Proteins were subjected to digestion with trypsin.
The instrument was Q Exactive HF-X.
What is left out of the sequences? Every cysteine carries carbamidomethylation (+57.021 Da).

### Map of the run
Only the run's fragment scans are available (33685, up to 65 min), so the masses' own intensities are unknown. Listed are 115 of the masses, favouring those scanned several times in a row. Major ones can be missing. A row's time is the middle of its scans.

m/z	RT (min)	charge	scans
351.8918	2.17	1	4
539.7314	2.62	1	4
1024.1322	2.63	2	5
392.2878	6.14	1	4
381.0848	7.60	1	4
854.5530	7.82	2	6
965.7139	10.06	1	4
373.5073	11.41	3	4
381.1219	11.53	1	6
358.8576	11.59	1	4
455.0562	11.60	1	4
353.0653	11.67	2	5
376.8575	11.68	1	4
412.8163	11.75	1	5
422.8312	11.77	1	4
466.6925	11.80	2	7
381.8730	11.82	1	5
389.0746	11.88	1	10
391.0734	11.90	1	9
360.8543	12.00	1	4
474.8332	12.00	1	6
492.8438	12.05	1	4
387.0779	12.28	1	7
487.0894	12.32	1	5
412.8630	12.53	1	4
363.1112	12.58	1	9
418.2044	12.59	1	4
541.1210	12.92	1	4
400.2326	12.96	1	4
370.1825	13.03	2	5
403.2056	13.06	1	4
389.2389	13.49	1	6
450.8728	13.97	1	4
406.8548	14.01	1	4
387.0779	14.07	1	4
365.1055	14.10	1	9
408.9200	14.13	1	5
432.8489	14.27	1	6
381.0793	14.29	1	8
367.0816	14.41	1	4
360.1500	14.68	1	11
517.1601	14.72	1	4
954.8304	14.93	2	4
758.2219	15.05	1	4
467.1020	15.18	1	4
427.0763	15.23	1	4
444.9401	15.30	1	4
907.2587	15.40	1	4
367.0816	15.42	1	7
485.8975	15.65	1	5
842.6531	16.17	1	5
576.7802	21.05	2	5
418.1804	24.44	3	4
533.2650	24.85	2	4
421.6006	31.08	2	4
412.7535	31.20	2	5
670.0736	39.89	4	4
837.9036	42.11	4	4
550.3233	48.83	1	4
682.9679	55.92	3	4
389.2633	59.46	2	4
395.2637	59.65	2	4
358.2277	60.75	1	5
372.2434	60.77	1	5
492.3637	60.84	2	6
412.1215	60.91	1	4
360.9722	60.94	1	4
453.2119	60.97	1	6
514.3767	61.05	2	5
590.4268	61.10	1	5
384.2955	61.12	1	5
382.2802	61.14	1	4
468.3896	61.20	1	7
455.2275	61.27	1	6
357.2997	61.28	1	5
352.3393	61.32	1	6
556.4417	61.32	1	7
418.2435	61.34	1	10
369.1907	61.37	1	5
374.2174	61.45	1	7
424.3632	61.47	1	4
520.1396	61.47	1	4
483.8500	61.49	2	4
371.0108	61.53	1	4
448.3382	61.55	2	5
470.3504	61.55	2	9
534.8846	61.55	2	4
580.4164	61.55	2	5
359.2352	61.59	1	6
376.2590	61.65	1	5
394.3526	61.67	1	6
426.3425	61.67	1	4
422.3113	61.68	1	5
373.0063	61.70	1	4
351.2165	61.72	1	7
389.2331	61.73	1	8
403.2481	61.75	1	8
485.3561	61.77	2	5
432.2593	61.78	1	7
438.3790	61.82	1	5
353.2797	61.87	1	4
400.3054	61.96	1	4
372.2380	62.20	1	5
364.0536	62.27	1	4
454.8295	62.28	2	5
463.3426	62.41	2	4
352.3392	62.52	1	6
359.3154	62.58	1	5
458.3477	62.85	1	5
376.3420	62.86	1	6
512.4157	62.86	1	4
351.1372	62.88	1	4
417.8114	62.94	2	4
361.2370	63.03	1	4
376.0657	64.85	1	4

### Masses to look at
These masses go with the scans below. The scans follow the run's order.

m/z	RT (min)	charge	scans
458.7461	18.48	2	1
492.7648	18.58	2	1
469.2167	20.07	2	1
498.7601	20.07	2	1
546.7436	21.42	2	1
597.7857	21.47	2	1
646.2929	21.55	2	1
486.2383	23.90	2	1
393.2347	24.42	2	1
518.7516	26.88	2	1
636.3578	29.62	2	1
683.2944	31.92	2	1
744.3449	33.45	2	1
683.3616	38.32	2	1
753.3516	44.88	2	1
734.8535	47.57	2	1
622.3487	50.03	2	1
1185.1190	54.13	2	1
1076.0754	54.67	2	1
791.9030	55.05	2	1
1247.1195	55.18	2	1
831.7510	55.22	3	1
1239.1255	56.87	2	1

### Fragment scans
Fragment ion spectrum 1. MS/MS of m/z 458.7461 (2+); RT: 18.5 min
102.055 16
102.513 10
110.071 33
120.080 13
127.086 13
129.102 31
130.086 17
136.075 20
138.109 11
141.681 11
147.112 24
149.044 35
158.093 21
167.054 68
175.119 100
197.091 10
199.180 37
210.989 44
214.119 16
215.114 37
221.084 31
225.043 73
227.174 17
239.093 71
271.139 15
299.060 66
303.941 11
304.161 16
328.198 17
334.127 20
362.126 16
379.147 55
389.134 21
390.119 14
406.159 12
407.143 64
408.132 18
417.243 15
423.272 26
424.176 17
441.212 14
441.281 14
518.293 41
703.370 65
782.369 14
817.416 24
Proposed sequence: VNGQTIER, probability 99%
Fragment ions: {"y1": 175.12, "y6": 703.37, "y4": 518.29, "y7": 817.42, "y1-NH3": 158.09, "y2": 304.16, "b2": 214.12, "immonium E": 102.06, "y3": 417.24, "b3": 271.14, "b2-NH3": 197.09}

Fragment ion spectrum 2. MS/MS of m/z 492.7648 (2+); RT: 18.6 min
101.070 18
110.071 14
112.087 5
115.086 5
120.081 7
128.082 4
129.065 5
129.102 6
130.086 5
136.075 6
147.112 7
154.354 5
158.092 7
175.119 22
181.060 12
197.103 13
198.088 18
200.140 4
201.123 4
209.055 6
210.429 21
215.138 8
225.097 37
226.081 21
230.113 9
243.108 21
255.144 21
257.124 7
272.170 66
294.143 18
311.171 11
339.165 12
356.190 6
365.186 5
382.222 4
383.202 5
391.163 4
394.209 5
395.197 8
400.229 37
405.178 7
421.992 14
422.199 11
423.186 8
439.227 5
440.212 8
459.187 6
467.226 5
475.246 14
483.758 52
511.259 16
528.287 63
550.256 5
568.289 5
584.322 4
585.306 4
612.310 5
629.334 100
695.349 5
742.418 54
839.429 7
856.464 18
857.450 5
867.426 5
Proposed sequence: QNLTQQPR, probability 99%
Fragment ions: {"y5": 629.33, "y2": 272.17, "y4": 528.29, "y6": 742.42, "parent-H2O++": 483.76, "y3": 400.23, "b2-H2O": 225.10, "y1": 175.12, "b2-NH3": 226.08, "y2-NH3": 255.14, "b2": 243.11, "a1": 101.07, "y7": 856.46, "y4-NH3": 511.26, "b3-NH3": 339.17, "TQ internal": 230.11, "b4-NH3": 440.21, "LT internal": 215.14, "QQ internal": 257.12, "y7-NH3": 839.43, "y1-NH3": 158.09, "b3": 356.19, "b4-H2O": 439.23, "b6-H2O": 695.35, "immonium R-NH3": 112.09, "y3-NH3": 383.20, "y5-NH3": 612.31}

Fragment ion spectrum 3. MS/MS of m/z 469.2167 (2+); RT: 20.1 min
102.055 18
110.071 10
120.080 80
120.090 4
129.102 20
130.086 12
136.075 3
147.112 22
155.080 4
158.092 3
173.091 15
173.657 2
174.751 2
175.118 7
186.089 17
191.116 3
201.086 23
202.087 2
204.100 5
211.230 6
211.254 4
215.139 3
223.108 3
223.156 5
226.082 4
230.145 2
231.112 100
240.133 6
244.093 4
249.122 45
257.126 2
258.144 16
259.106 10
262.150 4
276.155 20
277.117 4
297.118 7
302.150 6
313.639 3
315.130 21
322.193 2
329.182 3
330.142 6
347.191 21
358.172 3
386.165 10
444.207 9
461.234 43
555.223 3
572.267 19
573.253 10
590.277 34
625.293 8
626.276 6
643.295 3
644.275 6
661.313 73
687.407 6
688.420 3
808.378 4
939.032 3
Proposed sequence: EFAENAEK, probability 99%
Fragment ions: {"immonium F": 120.08, "y6": 661.31, "a2": 249.12, "y4": 461.23, "y5": 590.28, "AE internal": 201.09, "y1": 147.11, "y3": 347.19, "AEN internal": 315.13, "y1-H2O": 129.10, "y2": 276.16, "y5-H2O": 572.27, "a1": 102.06, "y2-H2O": 258.14, "AE-CO internal": 173.09, "y1-NH3": 130.09, "y5-NH3": 573.25, "AENA internal": 386.17, "b2-H2O": 259.11, "y4-NH3": 444.21, "AEN-H2O internal": 297.12, "b3-H2O": 330.14, "EN-H2O internal": 226.08, "b2": 277.12, "y7": 808.38, "EN internal": 244.09, "y3-H2O": 329.18, "AE internal M+1": 202.09}

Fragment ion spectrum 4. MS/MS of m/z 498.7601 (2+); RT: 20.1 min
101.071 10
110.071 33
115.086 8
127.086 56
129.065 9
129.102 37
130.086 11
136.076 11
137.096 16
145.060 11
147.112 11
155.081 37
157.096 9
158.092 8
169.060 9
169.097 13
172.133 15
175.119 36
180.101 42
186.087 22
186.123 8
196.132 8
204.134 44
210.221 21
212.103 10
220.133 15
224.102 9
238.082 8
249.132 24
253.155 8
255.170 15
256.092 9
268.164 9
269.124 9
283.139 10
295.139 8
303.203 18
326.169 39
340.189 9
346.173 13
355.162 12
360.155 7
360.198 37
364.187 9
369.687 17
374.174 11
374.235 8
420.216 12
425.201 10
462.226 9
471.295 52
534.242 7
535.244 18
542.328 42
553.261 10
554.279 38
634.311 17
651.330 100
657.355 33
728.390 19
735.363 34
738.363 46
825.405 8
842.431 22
Proposed sequence: GPNADAPAVGK, probability 99%
Fragment ions: {"a2": 127.09, "y5": 471.30, "y2": 204.13, "y6": 542.33, "b2": 155.08, "y1-H2O": 129.10, "y7": 657.36, "y9": 842.43, "y8": 728.39, "y3": 303.20, "ADAP internal": 355.16, "y1": 147.11, "y1-NH3": 130.09, "PNA internal": 283.14, "PAV internal": 268.16, "b3": 269.12, "y2-H2O": 186.12, "y9-NH3": 825.41, "y4": 374.24}

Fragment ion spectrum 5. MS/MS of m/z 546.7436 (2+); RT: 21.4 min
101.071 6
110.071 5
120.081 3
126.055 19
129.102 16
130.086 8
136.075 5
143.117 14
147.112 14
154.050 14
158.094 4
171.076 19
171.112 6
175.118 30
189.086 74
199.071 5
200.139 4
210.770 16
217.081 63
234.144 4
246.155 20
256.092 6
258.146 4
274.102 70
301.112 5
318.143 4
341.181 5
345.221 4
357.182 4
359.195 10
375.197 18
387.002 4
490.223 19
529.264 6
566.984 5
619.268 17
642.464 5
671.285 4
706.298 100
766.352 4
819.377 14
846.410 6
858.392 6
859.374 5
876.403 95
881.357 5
Proposed sequence: SEGLSEDEAR, probability 99%
Fragment ions: {"y6": 706.30, "y8": 876.40, "a2": 189.09, "b3": 274.10, "b2": 217.08, "y1": 175.12, "y2": 246.16, "y4": 490.22, "y3": 375.20, "y5": 619.27, "GL-CO internal": 143.12, "y7": 819.38, "y8-H2O": 858.39, "b3-H2O": 256.09, "GL internal": 171.11, "y8-NH3": 859.37, "b2-H2O": 199.07, "y1-NH3": 158.09, "y3-H2O": 357.18, "GLS internal": 258.15}

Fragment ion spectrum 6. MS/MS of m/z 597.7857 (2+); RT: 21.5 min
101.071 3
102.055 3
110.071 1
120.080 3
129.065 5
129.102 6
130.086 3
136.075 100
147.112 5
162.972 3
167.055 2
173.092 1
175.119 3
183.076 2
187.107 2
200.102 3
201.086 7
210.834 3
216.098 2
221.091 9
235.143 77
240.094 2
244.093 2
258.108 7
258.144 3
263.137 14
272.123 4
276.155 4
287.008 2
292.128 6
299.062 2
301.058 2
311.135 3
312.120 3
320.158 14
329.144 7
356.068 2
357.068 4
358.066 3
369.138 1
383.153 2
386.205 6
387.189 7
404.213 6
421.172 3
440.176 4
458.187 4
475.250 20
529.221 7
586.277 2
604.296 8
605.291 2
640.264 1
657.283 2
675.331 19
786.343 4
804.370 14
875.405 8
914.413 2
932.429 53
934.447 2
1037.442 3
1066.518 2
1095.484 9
Proposed sequence: VYGAEAEAQEK, probability 99%
Fragment ions: {"immonium Y": 136.08, "a2": 235.14, "y9": 932.43, "y4": 475.25, "y6": 675.33, "b2": 263.14, "y7": 804.37, "b3": 320.16, "YG internal": 221.09, "y10": 1095.48, "y5": 604.30, "y8": 875.41, "y3-NH3": 387.19, "EAQ internal": 329.14, "AE internal": 201.09, "QE internal": 258.11, "y3": 404.21, "YGA internal": 292.13, "y1-H2O": 129.10, "y3-H2O": 386.21, "y1": 147.11, "GA internal": 129.07, "EAQE internal": 458.19, "y2": 276.16, "AEA internal": 272.12, "y2-H2O": 258.14, "EAQ-H2O internal": 311.14, "immonium Q": 101.07, "y1-NH3": 130.09, "AQ internal": 200.10, "immonium E": 102.06, "YGAE internal": 421.17, "y5-H2O": 586.28, "y9-H2O": 914.41, "AE-H2O internal": 183.08, "AE-CO internal": 173.09}

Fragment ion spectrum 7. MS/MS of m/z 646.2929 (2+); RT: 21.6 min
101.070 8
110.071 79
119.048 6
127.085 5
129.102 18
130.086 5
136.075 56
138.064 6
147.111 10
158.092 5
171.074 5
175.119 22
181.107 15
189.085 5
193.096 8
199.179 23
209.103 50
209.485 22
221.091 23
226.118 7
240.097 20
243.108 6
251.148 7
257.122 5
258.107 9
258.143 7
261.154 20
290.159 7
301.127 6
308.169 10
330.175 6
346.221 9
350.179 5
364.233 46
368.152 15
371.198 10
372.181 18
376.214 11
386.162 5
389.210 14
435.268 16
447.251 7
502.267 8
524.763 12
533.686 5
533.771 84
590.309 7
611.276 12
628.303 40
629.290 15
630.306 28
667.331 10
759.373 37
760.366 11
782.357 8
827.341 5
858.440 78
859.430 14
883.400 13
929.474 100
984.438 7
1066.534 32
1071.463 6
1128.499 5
Proposed sequence: YGSTTDGYATQK, probability 90%
Fragment ions: {"immonium Y": 136.08, "b2": 221.09, "y1-H2O": 129.10, "y8": 883.40, "y3": 376.21, "y6": 667.33, "y1": 147.11, "a2": 193.10, "y7": 782.36, "immonium Q": 101.07, "y2-NH3": 258.14, "y4": 447.25, "y11": 1128.50, "y1-NH3": 130.09}

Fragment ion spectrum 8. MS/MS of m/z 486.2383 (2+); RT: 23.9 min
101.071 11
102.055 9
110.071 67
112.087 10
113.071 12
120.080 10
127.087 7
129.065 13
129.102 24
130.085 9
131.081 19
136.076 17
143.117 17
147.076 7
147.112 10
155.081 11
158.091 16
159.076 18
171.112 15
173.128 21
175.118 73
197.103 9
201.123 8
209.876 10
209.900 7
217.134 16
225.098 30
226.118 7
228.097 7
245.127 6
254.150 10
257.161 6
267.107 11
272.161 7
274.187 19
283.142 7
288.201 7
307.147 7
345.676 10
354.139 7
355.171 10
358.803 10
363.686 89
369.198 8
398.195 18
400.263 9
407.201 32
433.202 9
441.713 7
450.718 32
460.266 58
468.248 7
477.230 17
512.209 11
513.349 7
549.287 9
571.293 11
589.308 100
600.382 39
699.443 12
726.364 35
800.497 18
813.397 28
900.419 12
Proposed sequence: ASSHEWVR, probability 99%
Fragment ions: {"y4": 589.31, "y5++": 363.69, "y1": 175.12, "immonium H": 110.07, "y3": 460.27, "y5": 726.36, "y6++": 407.20, "y7++": 450.72, "SH internal": 225.10, "y6": 813.40, "a2": 131.08, "y2": 274.19, "y6-H2O++": 398.20, "b2": 159.08, "parent-H2O++": 477.23, "y1-NH3": 158.09, "b5": 512.21, "HE internal": 267.11, "y4-H2O": 571.29, "immonium R-NH3": 112.09, "y5-NH3++": 355.17, "SH-CO internal": 197.10, "immonium E": 102.06, "y7-H2O++": 441.71, "b3-H2O": 228.10, "SHE internal": 354.14, "y2-NH3": 257.16}

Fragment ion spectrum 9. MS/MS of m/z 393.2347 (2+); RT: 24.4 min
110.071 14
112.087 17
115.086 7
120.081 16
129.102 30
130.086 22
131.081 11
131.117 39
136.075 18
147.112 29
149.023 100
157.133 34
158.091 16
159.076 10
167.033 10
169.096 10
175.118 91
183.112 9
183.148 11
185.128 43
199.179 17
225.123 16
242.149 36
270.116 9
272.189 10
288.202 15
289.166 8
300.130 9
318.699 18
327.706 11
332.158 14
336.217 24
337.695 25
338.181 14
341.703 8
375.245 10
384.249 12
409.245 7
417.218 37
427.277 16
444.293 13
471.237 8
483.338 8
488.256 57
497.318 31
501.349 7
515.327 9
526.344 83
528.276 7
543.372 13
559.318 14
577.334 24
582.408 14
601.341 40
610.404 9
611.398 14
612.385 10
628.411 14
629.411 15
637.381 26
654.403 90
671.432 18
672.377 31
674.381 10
Proposed sequence: IAIAGAGGR, probability 99%
Fragment ions: {"y1": 175.12, "y6": 488.26, "b2": 185.13, "y7": 601.34, "y5": 417.22, "IAG internal": 242.15, "a2": 157.13, "y8": 672.38, "immonium R-NH3": 112.09, "y1-NH3": 158.09}

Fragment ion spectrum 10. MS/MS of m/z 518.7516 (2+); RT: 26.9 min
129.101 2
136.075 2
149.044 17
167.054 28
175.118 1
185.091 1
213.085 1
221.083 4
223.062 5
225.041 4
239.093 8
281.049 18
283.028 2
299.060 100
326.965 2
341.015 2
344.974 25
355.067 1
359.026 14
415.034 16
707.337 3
Proposed sequence: ETVGSEMGVK, probability 60%
Fragment ions: {"y7": 707.34, "y1-H2O": 129.10, "b2-H2O": 213.09}

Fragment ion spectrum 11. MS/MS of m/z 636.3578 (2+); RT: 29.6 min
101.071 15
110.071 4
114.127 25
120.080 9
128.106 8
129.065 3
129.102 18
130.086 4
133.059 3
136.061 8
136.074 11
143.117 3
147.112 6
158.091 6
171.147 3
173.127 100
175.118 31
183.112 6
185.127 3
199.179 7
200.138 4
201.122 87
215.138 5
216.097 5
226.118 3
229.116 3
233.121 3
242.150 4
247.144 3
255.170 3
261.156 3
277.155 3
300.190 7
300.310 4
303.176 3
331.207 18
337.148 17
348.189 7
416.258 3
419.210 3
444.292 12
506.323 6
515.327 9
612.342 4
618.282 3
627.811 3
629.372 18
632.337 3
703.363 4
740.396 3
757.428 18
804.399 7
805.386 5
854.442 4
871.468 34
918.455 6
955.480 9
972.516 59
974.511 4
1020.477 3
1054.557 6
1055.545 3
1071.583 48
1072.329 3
Proposed sequence: TVVTNQNALGVR, probability 99%
Fragment ions: {"a2": 173.13, "b2": 201.12, "y9": 972.52, "y10": 1071.58, "y8": 871.47, "y1": 175.12, "y7": 757.43, "y3": 331.21, "y6": 629.37, "immonium Q": 101.07, "y4": 444.29, "y5": 515.33, "b3": 300.19, "y1-NH3": 158.09, "b2-H2O": 183.11, "y10-NH3": 1054.56, "TN internal": 216.10, "y6-NH3": 612.34, "y8-NH3": 854.44, "ALG internal": 242.15, "y7-NH3": 740.40, "AL internal": 185.13}

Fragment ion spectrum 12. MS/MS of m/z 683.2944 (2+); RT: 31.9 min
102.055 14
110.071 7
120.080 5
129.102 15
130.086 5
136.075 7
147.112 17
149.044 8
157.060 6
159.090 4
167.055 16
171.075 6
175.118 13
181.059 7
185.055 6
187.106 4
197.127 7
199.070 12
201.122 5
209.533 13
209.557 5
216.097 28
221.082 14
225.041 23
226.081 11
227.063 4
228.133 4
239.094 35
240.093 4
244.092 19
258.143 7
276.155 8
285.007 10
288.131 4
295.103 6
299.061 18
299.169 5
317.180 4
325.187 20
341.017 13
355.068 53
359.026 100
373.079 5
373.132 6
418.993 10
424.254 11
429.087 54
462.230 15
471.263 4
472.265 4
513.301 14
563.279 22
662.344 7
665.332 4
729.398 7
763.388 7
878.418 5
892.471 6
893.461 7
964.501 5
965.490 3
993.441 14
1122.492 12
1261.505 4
Proposed sequence: NEEDDTVTWEK, probability 99%
Fragment ions: {"a2": 216.10, "y4": 563.28, "b2": 244.09, "y1": 147.11, "y1-H2O": 129.10, "y3": 462.23, "immonium E": 102.06, "y8": 993.44, "y9": 1122.49, "b2-H2O": 226.08, "y2": 276.16, "y5": 662.34, "y2-H2O": 258.14, "y6": 763.39, "b3": 373.13, "y1-NH3": 130.09, "y7": 878.42, "immonium W": 159.09, "b2-NH3": 227.06}

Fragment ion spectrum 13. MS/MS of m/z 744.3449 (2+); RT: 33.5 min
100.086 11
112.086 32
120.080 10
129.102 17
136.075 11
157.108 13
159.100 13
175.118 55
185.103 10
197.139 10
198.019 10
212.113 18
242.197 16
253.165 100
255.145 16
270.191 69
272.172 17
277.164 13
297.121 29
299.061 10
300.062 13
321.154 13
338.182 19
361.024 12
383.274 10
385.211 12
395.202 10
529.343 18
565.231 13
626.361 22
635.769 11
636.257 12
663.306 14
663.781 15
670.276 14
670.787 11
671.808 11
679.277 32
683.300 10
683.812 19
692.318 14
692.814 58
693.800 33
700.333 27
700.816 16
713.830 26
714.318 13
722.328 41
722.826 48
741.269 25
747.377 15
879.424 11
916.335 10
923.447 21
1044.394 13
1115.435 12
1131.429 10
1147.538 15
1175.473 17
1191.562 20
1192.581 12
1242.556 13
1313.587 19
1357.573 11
Proposed sequence: unassigned

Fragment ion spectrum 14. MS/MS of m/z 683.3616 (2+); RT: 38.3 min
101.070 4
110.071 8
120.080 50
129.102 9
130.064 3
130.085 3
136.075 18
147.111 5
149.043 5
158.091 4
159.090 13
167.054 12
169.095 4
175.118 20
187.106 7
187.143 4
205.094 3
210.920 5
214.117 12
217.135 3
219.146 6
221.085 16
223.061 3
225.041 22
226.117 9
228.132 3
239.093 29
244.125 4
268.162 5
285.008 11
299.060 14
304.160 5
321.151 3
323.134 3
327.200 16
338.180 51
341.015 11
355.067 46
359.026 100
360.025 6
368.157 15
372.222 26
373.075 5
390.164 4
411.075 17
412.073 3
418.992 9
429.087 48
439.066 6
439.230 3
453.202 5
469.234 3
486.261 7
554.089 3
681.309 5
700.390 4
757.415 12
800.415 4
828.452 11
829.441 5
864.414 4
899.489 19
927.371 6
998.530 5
Proposed sequence: YGFVAAGTLNPQK, probability 99%
Fragment ions: {"immonium F": 120.08, "y3": 372.22, "y9": 899.49, "immonium Y": 136.08, "b3": 368.16, "y7": 757.42, "y8": 828.45, "y1-H2O": 129.10, "y4": 486.26, "y1": 147.11, "GFV internal": 304.16, "immonium Q": 101.07, "y6": 700.39, "y4-NH3": 469.23, "y1-NH3": 130.09}

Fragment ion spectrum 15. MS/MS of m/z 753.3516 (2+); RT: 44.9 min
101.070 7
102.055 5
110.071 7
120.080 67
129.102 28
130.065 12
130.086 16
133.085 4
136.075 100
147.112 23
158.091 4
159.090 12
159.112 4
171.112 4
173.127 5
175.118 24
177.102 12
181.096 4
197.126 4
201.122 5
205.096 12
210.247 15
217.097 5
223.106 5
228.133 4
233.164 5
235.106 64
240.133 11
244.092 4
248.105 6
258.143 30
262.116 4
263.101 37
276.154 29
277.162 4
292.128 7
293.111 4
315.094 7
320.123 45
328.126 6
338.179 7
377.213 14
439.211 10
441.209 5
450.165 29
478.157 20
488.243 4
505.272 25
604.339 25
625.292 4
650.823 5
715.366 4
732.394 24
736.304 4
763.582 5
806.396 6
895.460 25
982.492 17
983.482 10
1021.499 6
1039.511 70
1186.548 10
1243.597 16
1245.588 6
Proposed sequence: DFGFGSYQVQTTR, probability 99%
Fragment ions: {"immonium Y": 136.08, "y9": 1039.51, "immonium F": 120.08, "a2": 235.11, "b3": 320.12, "b2": 263.10, "y7": 895.46, "y5": 604.34, "y4": 505.27, "y6": 732.39, "y1": 175.12, "y8": 982.49, "y11": 1243.60, "y3": 377.21, "FG-CO internal": 177.10, "FG internal": 205.10, "a3": 292.13, "immonium Q": 101.07, "y9-H2O": 1021.50, "y6-NH3": 715.37, "y1-NH3": 158.09, "GFG internal": 262.12, "QV internal": 228.13, "y4-NH3": 488.24}

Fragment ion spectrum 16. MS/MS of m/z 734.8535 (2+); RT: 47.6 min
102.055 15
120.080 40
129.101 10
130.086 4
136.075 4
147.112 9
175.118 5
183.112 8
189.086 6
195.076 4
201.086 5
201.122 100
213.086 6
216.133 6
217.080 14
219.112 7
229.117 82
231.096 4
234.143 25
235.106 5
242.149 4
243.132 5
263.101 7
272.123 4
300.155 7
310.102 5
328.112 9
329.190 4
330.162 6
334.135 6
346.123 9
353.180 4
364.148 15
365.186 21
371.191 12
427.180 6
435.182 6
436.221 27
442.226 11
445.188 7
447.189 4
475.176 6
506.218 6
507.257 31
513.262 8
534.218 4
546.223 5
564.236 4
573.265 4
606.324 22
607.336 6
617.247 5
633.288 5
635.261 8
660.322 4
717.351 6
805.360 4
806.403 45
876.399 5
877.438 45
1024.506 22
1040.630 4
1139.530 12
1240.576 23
Proposed sequence: VETDFAAEVAAMSK, probability 99%
Fragment ions: {"a2": 201.12, "b2": 229.12, "y9": 877.44, "y8": 806.40, "immonium F": 120.08, "y5": 507.26, "y4": 436.22, "y2": 234.14, "y12": 1240.58, "y6": 606.32, "y10": 1024.51, "y3": 365.19, "immonium E": 102.06, "TDF internal": 364.15, "TD internal": 217.08, "AAEV internal": 371.19, "y11": 1139.53, "y1-H2O": 129.10, "y1": 147.11, "ETD internal": 346.12, "ETD-H2O internal": 328.11, "FA internal": 219.11, "b4": 445.19, "DF internal": 263.10, "AEV internal": 300.16, "ET-H2O internal": 213.09, "b4-H2O": 427.18, "b3": 330.16, "TD-CO internal": 189.09, "y2-H2O": 216.13, "TDFA internal": 435.18, "y7-H2O": 717.35, "DF-CO internal": 235.11, "AE internal": 201.09, "AAE internal": 272.12, "ET internal": 231.10, "y1-NH3": 130.09, "VAA internal": 242.15}

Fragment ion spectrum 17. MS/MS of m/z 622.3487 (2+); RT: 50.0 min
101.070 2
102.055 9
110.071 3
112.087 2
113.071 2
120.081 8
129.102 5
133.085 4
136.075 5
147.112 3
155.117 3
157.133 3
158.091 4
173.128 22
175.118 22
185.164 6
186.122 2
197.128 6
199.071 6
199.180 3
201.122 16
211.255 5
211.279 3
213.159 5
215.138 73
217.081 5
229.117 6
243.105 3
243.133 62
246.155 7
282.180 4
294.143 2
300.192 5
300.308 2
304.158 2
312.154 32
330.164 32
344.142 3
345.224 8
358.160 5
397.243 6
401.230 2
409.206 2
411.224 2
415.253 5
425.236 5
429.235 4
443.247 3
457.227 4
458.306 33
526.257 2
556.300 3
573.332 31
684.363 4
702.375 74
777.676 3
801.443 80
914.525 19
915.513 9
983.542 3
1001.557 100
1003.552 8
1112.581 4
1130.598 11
Proposed sequence: LESLVEDLVAR, probability 99%
Fragment ions: {"y9": 1001.56, "y7": 801.44, "y6": 702.38, "a2": 215.14, "b2": 243.13, "y4": 458.31, "b3": 330.16, "b3-H2O": 312.15, "y5": 573.33, "y1": 175.12, "SL-CO internal": 173.13, "y8": 914.53, "SL internal": 201.12, "y10": 1130.60, "immonium E": 102.06, "y3": 345.22, "y2": 246.16, "LV-CO internal": 185.16, "VE internal": 229.12, "ES-H2O internal": 199.07, "LV internal": 213.16, "b4-H2O": 425.24, "a4": 415.25, "EDL internal": 358.16, "SLV internal": 300.19, "ES internal": 217.08, "y10-H2O": 1112.58, "LVED internal": 457.23, "y1-NH3": 158.09, "ESLV internal": 429.24, "SLV-H2O internal": 282.18, "y6-H2O": 684.36, "y9-H2O": 983.54, "b4": 443.25, "y5-NH3": 556.30, "VED internal": 344.14, "immonium R-NH3": 112.09}

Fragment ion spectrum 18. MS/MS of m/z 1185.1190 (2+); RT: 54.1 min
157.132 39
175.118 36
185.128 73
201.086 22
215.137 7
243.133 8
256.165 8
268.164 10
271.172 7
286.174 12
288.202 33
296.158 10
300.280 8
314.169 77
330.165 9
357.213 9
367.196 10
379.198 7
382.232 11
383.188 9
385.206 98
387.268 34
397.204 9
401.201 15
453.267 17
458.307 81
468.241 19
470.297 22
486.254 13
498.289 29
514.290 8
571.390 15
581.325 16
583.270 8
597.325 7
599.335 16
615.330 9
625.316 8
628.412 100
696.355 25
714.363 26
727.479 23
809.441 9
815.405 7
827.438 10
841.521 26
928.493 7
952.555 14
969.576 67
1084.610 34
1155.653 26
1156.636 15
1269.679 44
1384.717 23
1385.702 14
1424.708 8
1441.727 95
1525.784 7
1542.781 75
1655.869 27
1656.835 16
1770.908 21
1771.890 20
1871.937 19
Proposed sequence: ALEALTN[Deamidated]LTGDNADQNVGIAVLR, probability 99%
Fragment ions: {"y6": 628.41, "b4": 385.21, "y14": 1441.73, "y4": 458.31, "b3": 314.17, "y15": 1542.78, "b2": 185.13, "y9": 969.58, "y12": 1269.68, "a2": 157.13, "y1": 175.12, "y10": 1084.61, "y3": 387.27, "y2": 288.20, "b5": 498.29, "y16": 1655.87, "b7": 714.36, "y8": 841.52, "y11": 1155.65, "b7-H2O": 696.36, "y13": 1384.72, "y7": 727.48, "EA internal": 201.09, "a5": 470.30, "y18": 1871.94, "b6": 599.34, "b6-H2O": 581.33, "y5": 571.39, "ALTN[Deamidated] internal": 401.20, "y9-NH3": 952.56, "a3": 286.17, "b4-H2O": 367.20, "b3-H2O": 296.16, "a4": 357.21, "LTN[Deamidated] internal": 330.17, "b8-H2O": 809.44, "y14-NH3": 1424.71, "LE internal": 243.13, "LT internal": 215.14, "b9": 928.49, "y2-NH3": 271.17}

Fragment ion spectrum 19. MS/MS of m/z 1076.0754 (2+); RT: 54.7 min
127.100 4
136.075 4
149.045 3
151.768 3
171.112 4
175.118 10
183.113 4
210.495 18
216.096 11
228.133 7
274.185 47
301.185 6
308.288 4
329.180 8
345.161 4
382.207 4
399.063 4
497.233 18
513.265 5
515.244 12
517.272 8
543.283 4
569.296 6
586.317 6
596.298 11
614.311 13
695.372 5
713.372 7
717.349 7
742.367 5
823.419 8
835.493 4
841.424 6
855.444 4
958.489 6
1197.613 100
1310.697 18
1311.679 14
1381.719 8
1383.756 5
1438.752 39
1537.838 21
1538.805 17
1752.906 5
Proposed sequence: TGGLADVVGALPAAQIAEGADVR, probability 99%
Fragment ions: {"y12": 1197.61, "y2": 274.19, "y15": 1438.75, "y13": 1310.70, "b6-H2O": 497.23, "b7": 614.31, "b6": 515.24, "b3": 216.10, "b7-H2O": 596.30, "y1": 175.12, "y5": 517.27, "b4": 329.18, "b10-H2O": 823.42, "b8": 713.37, "y7": 717.35, "GGL internal": 228.13, "a7": 586.32, "a4": 301.19, "y9": 958.49, "b8-H2O": 695.37, "b5-H2O": 382.21, "GL internal": 171.11}

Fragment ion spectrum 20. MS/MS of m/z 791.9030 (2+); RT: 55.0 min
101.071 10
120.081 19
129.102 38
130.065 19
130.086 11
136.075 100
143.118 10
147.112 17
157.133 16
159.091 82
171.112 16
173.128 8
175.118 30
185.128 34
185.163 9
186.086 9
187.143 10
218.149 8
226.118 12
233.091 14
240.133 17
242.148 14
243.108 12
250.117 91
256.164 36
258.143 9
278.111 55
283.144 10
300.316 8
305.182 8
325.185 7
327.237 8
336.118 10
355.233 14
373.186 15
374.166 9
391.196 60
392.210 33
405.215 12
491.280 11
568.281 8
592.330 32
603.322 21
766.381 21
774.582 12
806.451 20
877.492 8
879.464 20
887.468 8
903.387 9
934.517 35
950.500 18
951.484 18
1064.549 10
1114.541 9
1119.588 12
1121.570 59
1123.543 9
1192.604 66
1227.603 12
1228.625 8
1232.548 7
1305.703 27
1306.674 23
Proposed sequence: NYLAGNALYWLER, probability 99%
Fragment ions: {"immonium Y": 136.08, "a2": 250.12, "immonium W": 159.09, "y10": 1192.60, "b3": 391.20, "y9": 1121.57, "b2": 278.11, "LA internal": 185.13, "y1": 175.12, "y11": 1305.70, "y5": 766.38, "y4": 603.32, "y6": 879.46, "y7": 950.50, "LA-CO internal": 157.13, "b3-H2O": 373.19, "LAG internal": 242.15, "AGN internal": 243.11, "y8": 1064.55, "NA internal": 186.09, "b3-NH3": 374.17}

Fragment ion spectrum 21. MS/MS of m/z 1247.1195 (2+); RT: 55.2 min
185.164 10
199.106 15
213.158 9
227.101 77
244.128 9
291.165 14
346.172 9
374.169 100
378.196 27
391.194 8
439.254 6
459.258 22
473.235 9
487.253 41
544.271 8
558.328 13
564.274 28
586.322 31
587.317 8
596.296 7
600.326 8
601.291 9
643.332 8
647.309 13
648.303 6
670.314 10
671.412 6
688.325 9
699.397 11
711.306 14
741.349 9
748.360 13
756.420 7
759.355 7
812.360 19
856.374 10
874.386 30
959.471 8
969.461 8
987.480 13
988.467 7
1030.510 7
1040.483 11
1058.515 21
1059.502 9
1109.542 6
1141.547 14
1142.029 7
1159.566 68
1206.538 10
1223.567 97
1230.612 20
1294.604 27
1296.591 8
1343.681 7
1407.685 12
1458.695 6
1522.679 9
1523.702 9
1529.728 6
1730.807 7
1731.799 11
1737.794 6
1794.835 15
Proposed sequence: VLPEFLGGSADLAPSNLTM[Oxidation]WSGSK, probability 99%
Fragment ions: {"PEF internal": 374.17, "y11": 1223.57, "y11-CH4SO": 1159.57, "LPEF internal": 487.25, "b5": 586.32, "y5": 564.27, "y4": 378.20, "y12": 1294.60, "y12-CH4SO": 1230.61, "y7": 812.36, "y18": 1794.84, "y6": 711.31, "y3": 291.17, "a5": 558.33, "y7-CH4SO": 748.36, "y6-CH4SO": 647.31, "y13": 1407.69, "b6": 699.40, "a2": 185.16, "y11-NH3": 1206.54, "b2": 213.16, "PEFLGG internal": 601.29, "PEFLG internal": 544.27, "y13-CH4SO": 1343.68, "b7": 756.42, "a6": 671.41, "y17": 1737.79, "b4": 439.25}

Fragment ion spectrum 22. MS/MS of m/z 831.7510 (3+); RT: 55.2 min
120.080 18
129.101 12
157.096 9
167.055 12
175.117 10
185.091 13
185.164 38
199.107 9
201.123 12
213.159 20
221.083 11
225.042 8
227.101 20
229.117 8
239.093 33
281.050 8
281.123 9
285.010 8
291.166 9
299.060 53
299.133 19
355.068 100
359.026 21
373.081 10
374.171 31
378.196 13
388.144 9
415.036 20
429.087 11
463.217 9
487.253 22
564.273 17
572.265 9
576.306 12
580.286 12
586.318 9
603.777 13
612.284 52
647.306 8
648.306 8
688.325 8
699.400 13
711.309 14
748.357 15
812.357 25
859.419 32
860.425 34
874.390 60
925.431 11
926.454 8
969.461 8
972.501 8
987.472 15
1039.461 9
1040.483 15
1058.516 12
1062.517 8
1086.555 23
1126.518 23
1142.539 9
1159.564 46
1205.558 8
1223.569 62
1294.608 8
The same neutral mass as scan 21, in a different charge state and at about the same time. Recurring here: scan 21's b6, y3, y4, y5, y6, y7, y11 and y12.
Proposed sequence: VLPEFLGGSADLAPSNLTM[Oxidation]WSGSK, probability 99%
Fragment ions: {"y11": 1223.57, "y11++": 612.28, "y11-CH4SO": 1159.56, "a2": 185.16, "PEF internal": 374.17, "y7": 812.36, "b11": 1086.56, "y10": 1126.52, "LPEF internal": 487.25, "b2": 213.16, "PSN internal": 299.13, "immonium F": 120.08, "y5": 564.27, "y7-CH4SO": 748.36, "y6": 711.31, "b6": 699.40, "y4": 378.20, "y11-NH3++": 603.78, "y1-H2O": 129.10, "y11-CH4SO++": 580.29, "y8": 925.43, "PSN-H2O internal": 281.12, "y3": 291.17, "b5": 586.32, "y10-CH4SO": 1062.52, "y12": 1294.61, "y11-H2O": 1205.56}

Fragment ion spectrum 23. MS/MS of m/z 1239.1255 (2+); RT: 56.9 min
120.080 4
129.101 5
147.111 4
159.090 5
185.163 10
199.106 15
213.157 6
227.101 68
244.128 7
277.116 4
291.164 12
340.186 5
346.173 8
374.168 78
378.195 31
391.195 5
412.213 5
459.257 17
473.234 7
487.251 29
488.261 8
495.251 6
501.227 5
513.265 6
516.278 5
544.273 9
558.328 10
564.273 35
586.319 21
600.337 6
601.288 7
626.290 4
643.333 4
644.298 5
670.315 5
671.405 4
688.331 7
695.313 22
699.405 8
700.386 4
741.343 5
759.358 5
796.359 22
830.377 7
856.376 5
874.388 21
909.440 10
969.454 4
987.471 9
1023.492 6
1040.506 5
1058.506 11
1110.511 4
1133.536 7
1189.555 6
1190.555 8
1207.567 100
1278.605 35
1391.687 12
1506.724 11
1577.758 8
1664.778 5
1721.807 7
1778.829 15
Compared with scan 21, this peptide measures about 15.99 Da lighter. Shared peaks include scan 21's b2, b5, b6, y3, y4 and y5. Moved by the same mass: scan 21's y6 to 695.31, y7 to 796.36, y11 to 1207.57, y12 to 1278.61, y13 to 1391.69.
Proposed sequence: VLPEFLGGSADLAPSNLTMWSGSK, probability 99%
Fragment ions: {"y11": 1207.57, "PEF internal": 374.17, "PE internal": 227.10, "y12": 1278.61, "y5": 564.27, "y4": 378.20, "LPEF internal": 487.25, "y6": 695.31, "y7": 796.36, "b5": 586.32, "PE-CO internal": 199.11, "y18": 1778.83, "y3": 291.16, "y13": 1391.69, "y14": 1506.72, "a2": 185.16, "y8": 909.44, "a5": 558.33, "PEFLG internal": 544.27, "b6": 699.41, "y11-H2O M+1": 1190.56, "y15": 1577.76, "y17": 1721.81, "b2": 213.16, "y11-H2O": 1189.56, "y9": 1023.49, "PSNLT internal": 513.27, "LPE internal": 340.19, "PSNLTM internal": 644.30, "PSNL internal": 412.21, "immonium W": 159.09, "y16": 1664.78, "y1-H2O": 129.10, "immonium F": 120.08, "y1": 147.11, "a6": 671.41, "EF internal": 277.12, "y10": 1110.51}

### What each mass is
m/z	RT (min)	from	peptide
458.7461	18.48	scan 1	VNGQTIER
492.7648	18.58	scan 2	QNLTQQPR
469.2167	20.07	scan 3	EFAENAEK
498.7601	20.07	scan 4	GPNADAPAVGK
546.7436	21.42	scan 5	SEGLSEDEAR
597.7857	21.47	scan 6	VYGAEAEAQEK
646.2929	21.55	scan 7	YGSTTDGYATQK
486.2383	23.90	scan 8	ASSHEWVR
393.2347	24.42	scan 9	IAIAGAGGR
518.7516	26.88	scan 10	ETVGSEMGVK (uncertain)
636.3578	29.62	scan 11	TVVTNQNALGVR
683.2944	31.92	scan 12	NEEDDTVTWEK
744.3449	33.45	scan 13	no label
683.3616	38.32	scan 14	YGFVAAGTLNPQK
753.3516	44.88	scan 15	DFGFGSYQVQTTR
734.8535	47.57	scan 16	VETDFAAEVAAMSK
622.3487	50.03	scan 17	LESLVEDLVAR
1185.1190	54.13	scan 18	ALEALTN[Deamidated]LTGDNADQNVGIAVLR
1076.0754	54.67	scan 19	TGGLADVVGALPAAQIAEGADVR
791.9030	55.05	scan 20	NYLAGNALYWLER
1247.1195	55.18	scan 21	VLPEFLGGSADLAPSNLTM[Oxidation]WSGSK
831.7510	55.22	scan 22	VLPEFLGGSADLAPSNLTM[Oxidation]WSGSK
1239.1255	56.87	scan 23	VLPEFLGGSADLAPSNLTMWSGSK